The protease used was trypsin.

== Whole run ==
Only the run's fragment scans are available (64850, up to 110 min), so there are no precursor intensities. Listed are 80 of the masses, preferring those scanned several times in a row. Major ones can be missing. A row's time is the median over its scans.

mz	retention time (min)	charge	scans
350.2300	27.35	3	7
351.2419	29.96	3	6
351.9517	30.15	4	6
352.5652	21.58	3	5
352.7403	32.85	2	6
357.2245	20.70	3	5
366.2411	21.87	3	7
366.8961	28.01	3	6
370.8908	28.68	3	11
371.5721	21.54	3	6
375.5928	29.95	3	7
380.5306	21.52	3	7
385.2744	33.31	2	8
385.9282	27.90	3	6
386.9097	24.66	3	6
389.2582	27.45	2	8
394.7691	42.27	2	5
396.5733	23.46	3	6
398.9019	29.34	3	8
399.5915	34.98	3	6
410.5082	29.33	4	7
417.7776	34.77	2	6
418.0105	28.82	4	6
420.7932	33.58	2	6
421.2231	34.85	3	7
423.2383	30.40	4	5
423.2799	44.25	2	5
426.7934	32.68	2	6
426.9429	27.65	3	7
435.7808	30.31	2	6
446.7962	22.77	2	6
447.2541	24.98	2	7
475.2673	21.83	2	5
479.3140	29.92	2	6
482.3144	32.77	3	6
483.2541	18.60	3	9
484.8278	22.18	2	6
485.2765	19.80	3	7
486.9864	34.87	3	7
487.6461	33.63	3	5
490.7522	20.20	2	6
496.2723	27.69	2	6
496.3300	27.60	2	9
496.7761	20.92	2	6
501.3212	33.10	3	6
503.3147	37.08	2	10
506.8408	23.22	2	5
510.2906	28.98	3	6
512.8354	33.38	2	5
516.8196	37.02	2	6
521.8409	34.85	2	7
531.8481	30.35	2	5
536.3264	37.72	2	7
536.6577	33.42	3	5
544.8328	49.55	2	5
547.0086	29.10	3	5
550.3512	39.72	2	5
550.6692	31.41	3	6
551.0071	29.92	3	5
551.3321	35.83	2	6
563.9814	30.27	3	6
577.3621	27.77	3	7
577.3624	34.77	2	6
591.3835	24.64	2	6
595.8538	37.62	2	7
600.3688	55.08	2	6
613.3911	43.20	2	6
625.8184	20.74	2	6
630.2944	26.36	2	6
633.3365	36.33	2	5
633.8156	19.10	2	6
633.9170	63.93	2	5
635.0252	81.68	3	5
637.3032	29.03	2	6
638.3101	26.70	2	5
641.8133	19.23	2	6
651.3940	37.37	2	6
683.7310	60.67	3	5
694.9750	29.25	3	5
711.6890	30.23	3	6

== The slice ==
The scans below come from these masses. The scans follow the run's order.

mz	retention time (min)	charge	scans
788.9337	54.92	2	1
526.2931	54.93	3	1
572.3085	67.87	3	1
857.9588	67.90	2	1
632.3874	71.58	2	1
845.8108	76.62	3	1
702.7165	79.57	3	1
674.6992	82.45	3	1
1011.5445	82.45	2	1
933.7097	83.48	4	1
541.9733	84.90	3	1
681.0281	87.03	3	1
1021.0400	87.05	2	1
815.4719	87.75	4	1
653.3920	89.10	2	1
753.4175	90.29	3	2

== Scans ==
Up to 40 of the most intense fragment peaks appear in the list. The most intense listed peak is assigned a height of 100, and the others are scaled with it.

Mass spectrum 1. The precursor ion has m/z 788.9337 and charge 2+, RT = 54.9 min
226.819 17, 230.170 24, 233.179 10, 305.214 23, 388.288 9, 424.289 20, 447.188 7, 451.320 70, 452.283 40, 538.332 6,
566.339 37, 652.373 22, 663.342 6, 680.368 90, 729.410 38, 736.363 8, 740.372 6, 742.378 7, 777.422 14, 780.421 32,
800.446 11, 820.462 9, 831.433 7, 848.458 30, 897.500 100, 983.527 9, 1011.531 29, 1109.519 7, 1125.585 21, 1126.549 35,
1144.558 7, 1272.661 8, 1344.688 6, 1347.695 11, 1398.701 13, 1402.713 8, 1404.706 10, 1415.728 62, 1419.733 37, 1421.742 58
Fragment assignments: 451.320 (y1 +K(tmtpro)) | 729.410 (y3 +YD) | 800.446 (y4 +A) | 897.500 (y5 +P) | 1125.585 (y7 +NN) | 452.283 (b1 +(tmtpro)-F) | 680.368 (b3 +NN) | 777.422 (b4 +P) | 848.458 (b5 +A) | 1011.531 (b6 +Y) | 1126.549 (b7 +D) | 663.342 (b3-NH3) | 831.433 (b5-NH3) | 1109.519 (b7-NH3) | 424.289 (a1) | 538.332 (a2) | 652.373 (a3) | 820.462 (a5) | 983.527 (a6) | 780.421 (prec-NH3++) | 447.188 (internal PAYD) | 305.214 (intact tag)
Candidate: (tmtpro)-FNNPAYDK(tmtpro), probability 0.99

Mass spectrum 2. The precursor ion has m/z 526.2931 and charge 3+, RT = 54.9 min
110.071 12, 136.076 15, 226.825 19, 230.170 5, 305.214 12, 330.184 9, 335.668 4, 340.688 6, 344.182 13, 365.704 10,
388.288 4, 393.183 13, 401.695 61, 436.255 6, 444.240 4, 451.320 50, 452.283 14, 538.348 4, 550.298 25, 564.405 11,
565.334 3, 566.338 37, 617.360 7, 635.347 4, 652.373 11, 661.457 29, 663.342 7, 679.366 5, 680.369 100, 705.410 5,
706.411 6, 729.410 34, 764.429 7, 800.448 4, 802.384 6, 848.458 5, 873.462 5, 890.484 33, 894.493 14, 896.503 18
The same neutral mass as scan 1, at another charge and at about the same time. The peaks in common include that scan's b1, b3, b5, y1, y3 and y4.
Fragment assignments: 451.320 (y1 +K(tmtpro)) | 729.410 (y3 +YD) | 800.448 (y4 +A) | 452.283 (b1 +(tmtpro)-F) | 680.369 (b3 +NN) | 848.458 (b5 +PA) | 663.342 (b3-NH3) | 652.373 (a3) | 136.076 (imm Y) | 305.214 (intact tag)
Candidate: (tmtpro)-FNNPAYDK(tmtpro), probability 0.99

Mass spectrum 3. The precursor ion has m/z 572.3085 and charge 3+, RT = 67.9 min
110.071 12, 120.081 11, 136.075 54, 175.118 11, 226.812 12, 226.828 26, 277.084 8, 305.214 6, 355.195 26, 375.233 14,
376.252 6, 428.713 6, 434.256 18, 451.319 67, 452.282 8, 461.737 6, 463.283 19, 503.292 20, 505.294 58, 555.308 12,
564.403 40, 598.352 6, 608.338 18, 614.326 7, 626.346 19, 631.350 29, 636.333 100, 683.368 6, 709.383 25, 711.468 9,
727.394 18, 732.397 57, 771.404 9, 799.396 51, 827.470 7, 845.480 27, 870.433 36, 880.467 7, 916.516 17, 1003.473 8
Fragment assignments: 175.118 (y1 +R) | 375.233 (y3 +SL) | 503.292 (y4 +Q) | 631.350 (y5 +Q) | 732.397 (y6 +T) | 845.480 (y7 +L) | 916.516 (y8 +A) | 434.256 (b1 +(tmtpro)-E) | 505.294 (b2 +A) | 636.333 (b3 +M) | 799.396 (b4 +Y) | 870.433 (b5 +A) | 614.326 (y5-NH3) | 827.470 (y7-H2O) | 608.338 (a3) | 771.404 (a4) | 136.075 (imm Y) | 305.214 (intact tag)
Candidate: (tmtpro)-EAMYALTQQSLR, probability 0.99

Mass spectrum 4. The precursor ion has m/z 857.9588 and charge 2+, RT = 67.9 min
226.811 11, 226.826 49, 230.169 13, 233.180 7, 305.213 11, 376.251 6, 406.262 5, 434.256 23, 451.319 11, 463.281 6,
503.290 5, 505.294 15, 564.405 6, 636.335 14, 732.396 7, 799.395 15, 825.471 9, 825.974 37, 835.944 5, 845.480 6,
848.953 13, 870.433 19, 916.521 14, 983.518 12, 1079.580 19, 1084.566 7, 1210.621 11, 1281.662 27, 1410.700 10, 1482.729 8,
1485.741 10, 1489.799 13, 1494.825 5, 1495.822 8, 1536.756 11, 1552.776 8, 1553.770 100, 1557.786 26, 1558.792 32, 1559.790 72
Same neutral mass as scan 3, in a different charge state and at about the same time. Shared peaks include that scan's b2, b3, b4, b5, y4, y6, y7 and y8.
Fragment assignments: 503.290 (y4) | 732.396 (y6 +TQ) | 845.480 (y7 +L) | 916.521 (y8 +A) | 1079.580 (y9 +Y) | 1210.621 (y10 +M) | 1281.662 (y11 +A) | 434.256 (b1 +(tmtpro)-E) | 505.294 (b2 +A) | 636.335 (b3 +M) | 799.395 (b4 +Y) | 870.433 (b5 +A) | 983.518 (b6 +L) | 1084.566 (b7 +T) | 1410.700 (b10-NH3) | 406.262 (a1) | 848.953 (prec-H2O++) | 305.213 (intact tag)
Candidate: (tmtpro)-EAMYALTQQSLR, probability 0.99

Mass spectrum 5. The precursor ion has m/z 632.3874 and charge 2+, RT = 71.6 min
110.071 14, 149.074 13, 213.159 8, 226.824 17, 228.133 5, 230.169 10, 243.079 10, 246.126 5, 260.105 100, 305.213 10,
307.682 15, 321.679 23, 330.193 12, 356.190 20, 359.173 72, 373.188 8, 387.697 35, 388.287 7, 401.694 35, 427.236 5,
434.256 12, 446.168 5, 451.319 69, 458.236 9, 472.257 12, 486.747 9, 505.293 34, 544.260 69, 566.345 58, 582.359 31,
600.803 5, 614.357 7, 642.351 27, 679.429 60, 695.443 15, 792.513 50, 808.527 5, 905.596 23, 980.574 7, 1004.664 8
Fragment assignments: 451.319 (y1 +K(tmtpro)) | 566.345 (y2 +D) | 679.429 (y3 +L) | 792.513 (y4 +L) | 905.596 (y5 +I) | 1004.664 (y6 +V) | 260.105 (b2 +MQ) | 359.173 (b3 +V) | 472.257 (b4 +I) | 243.079 (b2-NH3) | 213.159 (internal VI) | 228.133 (internal QV) | 305.213 (intact tag)
Candidate: MQVILLDK(tmtpro), probability 0.99

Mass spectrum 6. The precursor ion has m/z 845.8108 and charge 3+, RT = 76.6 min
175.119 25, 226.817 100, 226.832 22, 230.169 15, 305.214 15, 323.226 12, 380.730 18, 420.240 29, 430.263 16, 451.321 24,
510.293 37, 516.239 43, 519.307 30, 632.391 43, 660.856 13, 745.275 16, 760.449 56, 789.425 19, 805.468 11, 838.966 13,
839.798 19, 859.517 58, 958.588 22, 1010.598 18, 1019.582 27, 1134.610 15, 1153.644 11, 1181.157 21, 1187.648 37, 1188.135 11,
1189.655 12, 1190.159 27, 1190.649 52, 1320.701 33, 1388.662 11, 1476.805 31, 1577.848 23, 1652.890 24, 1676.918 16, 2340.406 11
Fragment assignments: 175.119 (y1 +R) | 516.239 (y4 +PED) | 1019.582 (y6 +AK(tmtpro)) | 510.293 (y6++) | 1134.610 (y7 +D) | 1320.701 (y9 +SV) | 660.856 (y9++) | 1476.805 (y11 +GV) | 1577.848 (y12 +T) | 789.425 (y12++) | 1676.918 (y13 +V) | 838.966 (y13++) | 420.240 (b1 +(tmtpro)-D) | 519.307 (b2 +V) | 632.391 (b3 +I) | 760.449 (b4 +Q) | 859.517 (b5 +V) | 958.588 (b6 +V) | 1010.598 (b14++) | 1181.157 (b17++ +PED) | 839.798 (prec-H2O+++) | 305.214 (intact tag)
Candidate: (tmtpro)-DVIQVVTGVSVDAK(tmtpro)PEDR, probability 0.99

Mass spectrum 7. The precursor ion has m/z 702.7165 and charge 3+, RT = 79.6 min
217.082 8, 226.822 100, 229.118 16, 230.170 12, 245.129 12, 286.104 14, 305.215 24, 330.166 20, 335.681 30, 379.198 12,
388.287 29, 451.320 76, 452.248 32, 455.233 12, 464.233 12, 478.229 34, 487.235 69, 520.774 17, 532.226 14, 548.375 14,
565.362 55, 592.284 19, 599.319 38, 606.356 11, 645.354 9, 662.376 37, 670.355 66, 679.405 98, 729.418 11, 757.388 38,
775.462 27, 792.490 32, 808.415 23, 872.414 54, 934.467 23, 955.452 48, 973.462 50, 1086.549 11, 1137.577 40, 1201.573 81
Fragment assignments: 451.320 (y1 +K(tmtpro)) | 565.362 (y2 +N) | 679.405 (y3 +N) | 792.490 (y4 +L) | 452.248 (b1 +(tmtpro)-M(ox)) | 599.319 (b2 +F) | 670.355 (b3 +A) | 757.388 (b4 +S) | 872.414 (b5 +D) | 973.462 (b6 +T) | 1086.549 (b7 +I) | 1201.573 (b8 +D) | 662.376 (y3-NH3) | 775.462 (y4-NH3) | 606.356 (b3-CH4SO) | 808.415 (b5-CH4SO) | 955.452 (b6-H2O) | 1137.577 (b8-CH4SO) | 217.082 (internal DT) | 229.118 (internal ID) | 330.166 (internal DTI) | 305.215 (intact tag)
Candidate: (tmtpro)-M(ox)FASDTIDILNNK(tmtpro), probability 0.99

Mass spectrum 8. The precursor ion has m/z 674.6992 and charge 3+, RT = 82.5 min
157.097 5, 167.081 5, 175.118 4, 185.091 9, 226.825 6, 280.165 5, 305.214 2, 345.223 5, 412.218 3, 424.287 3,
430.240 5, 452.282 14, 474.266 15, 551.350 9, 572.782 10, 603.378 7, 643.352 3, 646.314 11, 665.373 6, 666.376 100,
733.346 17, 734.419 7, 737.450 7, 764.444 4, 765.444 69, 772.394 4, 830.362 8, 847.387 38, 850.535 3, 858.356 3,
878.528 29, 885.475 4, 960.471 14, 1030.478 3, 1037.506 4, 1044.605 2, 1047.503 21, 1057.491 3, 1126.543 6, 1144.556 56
Fragment assignments: 175.118 (y1 +R) | 345.223 (y3 +VA) | 474.266 (y4 +E) | 646.314 (y6 +GD) | 733.346 (y7 +S) | 847.387 (y8 +N) | 960.471 (y9 +I) | 1047.503 (y10 +S) | 1144.556 (y11 +P) | 572.782 (y11++) | 452.282 (b1 +(tmtpro)-F) | 551.350 (b2 +V) | 666.376 (b3 +D) | 765.444 (b4 +V) | 878.528 (b5 +L) | 830.362 (y8-NH3) | 1030.478 (y10-NH3) | 1126.543 (y11-H2O) | 1044.605 (b7-H2O) | 424.287 (a1) | 737.450 (a4) | 850.535 (a5) | 157.097 (internal PS-CO) | 167.081 (internal PS-H2O) | 185.091 (internal PS) | 412.218 (internal PSIN) | 305.214 (intact tag)
Candidate: (tmtpro)-FVDVLPSINSGDEVAR, probability 0.99
Likely also present: (tmtpro)-AGLGMMDGVLENVPSAR/3 at m/z 674.35, with 430.240 (y4) | 603.378 (b4) | 643.352 (y6) | 734.419 (b5) | 772.394 (y7) | 885.475 (y8) | 1037.506 (b8)

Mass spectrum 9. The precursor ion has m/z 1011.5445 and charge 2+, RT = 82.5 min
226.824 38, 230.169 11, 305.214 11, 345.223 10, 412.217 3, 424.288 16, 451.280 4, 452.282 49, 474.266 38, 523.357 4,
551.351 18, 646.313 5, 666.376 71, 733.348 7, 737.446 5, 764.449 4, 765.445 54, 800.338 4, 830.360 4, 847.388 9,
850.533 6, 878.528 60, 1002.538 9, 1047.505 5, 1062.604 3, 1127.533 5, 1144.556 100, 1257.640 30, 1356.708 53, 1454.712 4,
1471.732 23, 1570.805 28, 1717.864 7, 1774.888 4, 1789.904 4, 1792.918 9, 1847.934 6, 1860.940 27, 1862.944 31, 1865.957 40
Same neutral mass as scan 8, in a different charge state and at about the same time. Shared peaks include that scan's b5, y3, y4, y6, y7, y8, y10 and y11.
Fragment assignments: 345.223 (y3 +VAR) | 474.266 (y4 +E) | 646.313 (y6 +GD) | 733.348 (y7 +S) | 847.388 (y8 +N) | 1047.505 (y10 +SI) | 1144.556 (y11 +P) | 1257.640 (y12 +L) | 1356.708 (y13 +V) | 1471.732 (y14 +D) | 1570.805 (y15 +V) | 452.282 (b1 +(tmtpro)-F) | 551.351 (b2 +V) | 666.376 (b3 +D) | 765.445 (b4 +V) | 878.528 (b5 +L) | 1062.604 (b7 +PS) | 830.360 (y8-NH3) | 1127.533 (y11-NH3) | 1454.712 (y14-NH3) | 424.288 (a1) | 523.357 (a2) | 737.446 (a4) | 850.533 (a5) | 1002.538 (prec-H2O++) | 412.217 (internal PSIN) | 305.214 (intact tag)
Candidate: (tmtpro)-FVDVLPSINSGDEVAR, probability 0.99

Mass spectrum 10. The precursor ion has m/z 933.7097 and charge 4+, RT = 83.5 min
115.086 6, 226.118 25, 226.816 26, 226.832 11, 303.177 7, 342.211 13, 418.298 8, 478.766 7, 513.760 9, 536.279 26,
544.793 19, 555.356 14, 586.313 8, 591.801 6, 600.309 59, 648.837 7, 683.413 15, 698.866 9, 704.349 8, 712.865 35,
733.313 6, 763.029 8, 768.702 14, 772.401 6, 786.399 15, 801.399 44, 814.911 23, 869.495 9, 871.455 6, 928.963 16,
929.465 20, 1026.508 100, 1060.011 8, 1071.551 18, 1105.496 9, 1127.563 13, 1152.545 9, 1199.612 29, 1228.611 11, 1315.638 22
Fragment assignments: 303.177 (y2 +QR) | 704.349 (y5 +NTW) | 801.399 (y6 +P) | 929.465 (y7 +Q) | 1026.508 (y8 +P) | 513.760 (y8++) | 1127.563 (y9 +T) | 1228.611 (y10 +T) | 1315.638 (y11 +S) | 418.298 (b1 +(tmtpro)-L) | 555.356 (b2 +H) | 683.413 (b3 +Q) | 342.211 (b3++) | 869.495 (b4 +W) | 478.766 (b5++ +S) | 1071.551 (b6 +D) | 536.279 (b6++) | 1199.612 (b7 +Q) | 600.309 (b7++) | 648.837 (b8++ +P) | 712.865 (b9++ +Q) | 786.399 (b10++ +F) | 814.911 (b11++ +G) | 871.455 (b12++ +L) | 928.963 (b13++ +D) | 1060.011 (b15++ +FD) | 1152.545 (b17++ +NA) | 591.801 (b7-NH3++) | 226.118 (internal QP)
Candidate: (tmtpro)-LHQWSDQPQFGLDFDNALSTTPQPNTWQR, probability 0.99

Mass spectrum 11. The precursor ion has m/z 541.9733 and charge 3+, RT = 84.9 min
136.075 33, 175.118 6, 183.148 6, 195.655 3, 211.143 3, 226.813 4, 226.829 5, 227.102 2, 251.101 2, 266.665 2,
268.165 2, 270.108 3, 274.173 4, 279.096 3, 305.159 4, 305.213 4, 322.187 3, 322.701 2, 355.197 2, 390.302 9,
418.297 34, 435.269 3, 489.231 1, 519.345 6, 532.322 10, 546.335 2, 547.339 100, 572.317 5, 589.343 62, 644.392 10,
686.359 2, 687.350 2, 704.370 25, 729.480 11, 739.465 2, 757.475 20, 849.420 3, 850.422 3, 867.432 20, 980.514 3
Fragment assignments: 175.118 (y1 +R) | 322.187 (y2 +F) | 435.269 (y3 +L) | 532.322 (y4 +P) | 266.665 (y4++) | 589.343 (y5 +G) | 704.370 (y6 +D) | 867.432 (y7 +Y) | 980.514 (y8 +L) | 418.297 (b1 +(tmtpro)-I) | 547.339 (b2 +E) | 644.392 (b3 +P) | 757.475 (b4 +L) | 305.159 (y2-NH3) | 572.317 (y5-NH3) | 686.359 (y6-H2O) | 687.350 (y6-NH3) | 849.420 (y7-H2O) | 739.465 (b4-H2O) | 390.302 (a1) | 519.345 (a2) | 729.480 (a4) | 183.148 (internal PL-CO) | 211.143 (internal PL) | 227.102 (internal EP) | 251.101 (internal YD-CO) | 268.165 (internal GPL) | 270.108 (internal DGP) | 279.096 (internal YD) | 489.231 (internal PLYD) | 136.075 (imm Y) | 305.213 (intact tag)
Candidate: (tmtpro)-IEPLYDGPLFR, probability 0.99

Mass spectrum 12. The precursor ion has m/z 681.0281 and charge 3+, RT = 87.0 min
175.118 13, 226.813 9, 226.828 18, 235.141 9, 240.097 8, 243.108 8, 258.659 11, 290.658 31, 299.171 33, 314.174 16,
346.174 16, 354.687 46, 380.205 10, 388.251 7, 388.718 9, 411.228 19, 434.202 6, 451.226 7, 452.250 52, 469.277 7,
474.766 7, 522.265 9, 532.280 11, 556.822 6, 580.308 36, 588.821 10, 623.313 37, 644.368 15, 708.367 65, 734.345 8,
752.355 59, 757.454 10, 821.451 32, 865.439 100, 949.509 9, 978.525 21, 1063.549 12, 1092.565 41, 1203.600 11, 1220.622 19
Fragment assignments: 175.118 (y1 +R) | 451.226 (y3 +FE) | 522.265 (y4 +A) | 623.313 (y5 +T) | 752.355 (y6 +E) | 865.439 (y7 +I) | 978.525 (y8 +I) | 1092.565 (y9 +N) | 1220.622 (y10 +Q) | 452.250 (b1 +(tmtpro)-M(ox)) | 580.308 (b2 +Q) | 708.367 (b3 +Q) | 821.451 (b4 +L) | 949.509 (b5 +Q) | 1063.549 (b6 +N) | 434.202 (y3-NH3) | 734.345 (y6-H2O) | 1203.600 (y10-NH3) | 644.368 (b3-CH4SO) | 757.454 (b4-CH4SO) | 243.108 (internal QN) | 469.277 (internal LQNI)
Candidate: (tmtpro)-M(ox)QQLQNIIETAFER, probability 0.99

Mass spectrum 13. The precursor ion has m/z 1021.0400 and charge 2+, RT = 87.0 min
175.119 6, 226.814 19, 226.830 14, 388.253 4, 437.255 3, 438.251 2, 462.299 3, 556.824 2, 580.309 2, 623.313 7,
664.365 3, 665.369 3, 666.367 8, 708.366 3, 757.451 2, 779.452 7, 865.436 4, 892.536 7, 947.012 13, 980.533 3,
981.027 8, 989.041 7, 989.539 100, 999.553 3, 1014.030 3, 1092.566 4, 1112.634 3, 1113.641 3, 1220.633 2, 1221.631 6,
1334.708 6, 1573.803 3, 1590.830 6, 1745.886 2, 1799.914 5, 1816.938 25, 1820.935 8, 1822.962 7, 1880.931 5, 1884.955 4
The same neutral mass as scan 12, in a different charge state and at about the same time. The peaks in common include that scan's b2, b3, y1, y5, y7, y9 and y10.
Fragment assignments: 175.119 (y1 +R) | 623.313 (y5) | 865.436 (y7 +IE) | 1092.566 (y9 +NI) | 1220.633 (y10 +Q) | 580.309 (b2 +(tmtpro)-M(ox)Q) | 708.366 (b3 +Q) | 1590.830 (b11) | 757.451 (b4-CH4SO) | 999.553 (b6-CH4SO) | 1112.634 (b7-CH4SO) | 989.041 (prec-CH4SO++) | 1113.641 (b7-CH4SO 13C)
Candidate: (tmtpro)-M(ox)QQLQNIIETAFER, probability 0.90

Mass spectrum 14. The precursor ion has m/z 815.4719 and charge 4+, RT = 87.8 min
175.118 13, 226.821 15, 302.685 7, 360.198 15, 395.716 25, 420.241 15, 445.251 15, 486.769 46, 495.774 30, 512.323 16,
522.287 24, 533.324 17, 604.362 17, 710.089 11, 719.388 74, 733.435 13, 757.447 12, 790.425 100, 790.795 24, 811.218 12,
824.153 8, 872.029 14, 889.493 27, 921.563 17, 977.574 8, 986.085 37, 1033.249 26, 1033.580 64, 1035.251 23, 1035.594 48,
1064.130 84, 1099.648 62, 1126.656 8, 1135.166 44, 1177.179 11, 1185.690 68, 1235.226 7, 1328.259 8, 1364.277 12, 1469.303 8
Fragment assignments: 175.118 (y1 +R) | 512.323 (y9++) | 872.029 (y13++) | 921.563 (y14++ +V) | 986.085 (y15++ +E) | 1064.130 (y17++ +GV) | 1099.648 (y18++ +A) | 733.435 (y18+++) | 1135.166 (y19++ +A) | 1185.690 (y20++ +T) | 790.795 (y20+++) | 1235.226 (y21++ +V) | 1328.259 (y23++ +DA) | 420.241 (b1 +(tmtpro)-D) | 533.324 (b2 +I) | 604.362 (b3 +A) | 719.388 (b4 +D) | 790.425 (b5 +A) | 889.493 (b6 +V) | 977.574 (y15-NH3++) | 1126.656 (y19-NH3++) | 1177.179 (y20-NH3++) | 811.218 (prec-NH3++++)
Candidate: (tmtpro)-DIADAVTAAGVEVAK(tmtpro)SEVRLPNGVLR, probability 0.99

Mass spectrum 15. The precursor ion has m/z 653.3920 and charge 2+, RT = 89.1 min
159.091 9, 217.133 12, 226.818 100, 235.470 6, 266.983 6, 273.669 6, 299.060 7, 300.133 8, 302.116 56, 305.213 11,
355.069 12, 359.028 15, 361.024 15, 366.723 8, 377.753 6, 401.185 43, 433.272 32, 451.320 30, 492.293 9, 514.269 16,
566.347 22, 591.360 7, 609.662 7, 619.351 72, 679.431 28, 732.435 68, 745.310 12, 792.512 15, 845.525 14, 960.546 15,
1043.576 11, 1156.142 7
Compared with scan 5, the neutral mass is about 42.01 Da heavier. Shared peaks include scan 5's y1, y2, y3 and y4. Moved by the same mass: scan 5's b2 to 302.116, b3 to 401.185, b4 to 514.269.
Fragment assignments: 451.320 (y1 +K(tmtpro)) | 566.347 (y2 +D) | 679.431 (y3 +L) | 792.512 (y4 +L) | 302.116 (b2 +(ac)-MQ) | 401.185 (b3 +V) | 514.269 (b4 +I) | 305.213 (intact tag)
Candidate: (ac)-MQVILLDK(tmtpro), probability 0.99

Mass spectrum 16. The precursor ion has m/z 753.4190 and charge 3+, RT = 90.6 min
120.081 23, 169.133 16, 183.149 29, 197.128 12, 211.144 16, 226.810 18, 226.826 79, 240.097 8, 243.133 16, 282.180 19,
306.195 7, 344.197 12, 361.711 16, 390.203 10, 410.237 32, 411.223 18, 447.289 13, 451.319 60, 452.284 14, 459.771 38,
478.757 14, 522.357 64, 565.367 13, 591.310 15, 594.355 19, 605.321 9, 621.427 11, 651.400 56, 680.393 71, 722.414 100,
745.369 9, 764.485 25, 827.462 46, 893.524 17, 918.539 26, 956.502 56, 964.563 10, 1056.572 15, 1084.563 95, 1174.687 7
Fragment assignments: 451.319 (y1 +K(tmtpro)) | 522.357 (y2 +A) | 651.400 (y3 +E) | 764.485 (y4 +L) | 893.524 (y5 +E) | 964.563 (y6 +A) | 452.284 (b1 +(tmtpro)-F) | 565.367 (b2 +L) | 680.393 (b3 +D) | 827.462 (b4 +F) | 956.502 (b5 +E) | 1084.563 (b6 +Q) | 1056.572 (a6) | 183.149 (internal PI-CO) | 211.144 (internal PI) | 243.133 (internal EL) | 282.180 (internal PIA) | 410.237 (internal QPIA) | 411.223 (internal PIAE) | 120.081 (imm F)
Candidate: (tmtpro)-FLDFEQPIAELEAK(tmtpro), probability 0.90

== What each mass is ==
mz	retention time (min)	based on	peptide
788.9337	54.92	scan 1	(tmtpro)-FNNPAYDK(tmtpro)
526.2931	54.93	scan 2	(tmtpro)-FNNPAYDK(tmtpro)
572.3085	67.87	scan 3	(tmtpro)-EAMYALTQQSLR
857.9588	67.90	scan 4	(tmtpro)-EAMYALTQQSLR
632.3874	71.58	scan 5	MQVILLDK(tmtpro)
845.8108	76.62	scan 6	(tmtpro)-DVIQVVTGVSVDAK(tmtpro)PEDR
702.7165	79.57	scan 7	(tmtpro)-M(ox)FASDTIDILNNK(tmtpro)
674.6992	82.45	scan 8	(tmtpro)-FVDVLPSINSGDEVAR
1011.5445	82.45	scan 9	(tmtpro)-FVDVLPSINSGDEVAR
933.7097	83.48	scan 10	(tmtpro)-LHQWSDQPQFGLDFDNALSTTPQPNTWQR
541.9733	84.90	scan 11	(tmtpro)-IEPLYDGPLFR
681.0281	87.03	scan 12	(tmtpro)-M(ox)QQLQNIIETAFER
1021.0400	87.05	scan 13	(tmtpro)-M(ox)QQLQNIIETAFER
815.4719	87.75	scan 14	(tmtpro)-DIADAVTAAGVEVAK(tmtpro)SEVRLPNGVLR
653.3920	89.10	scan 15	(ac)-MQVILLDK(tmtpro)
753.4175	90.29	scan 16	(tmtpro)-FLDFEQPIAELEAK(tmtpro)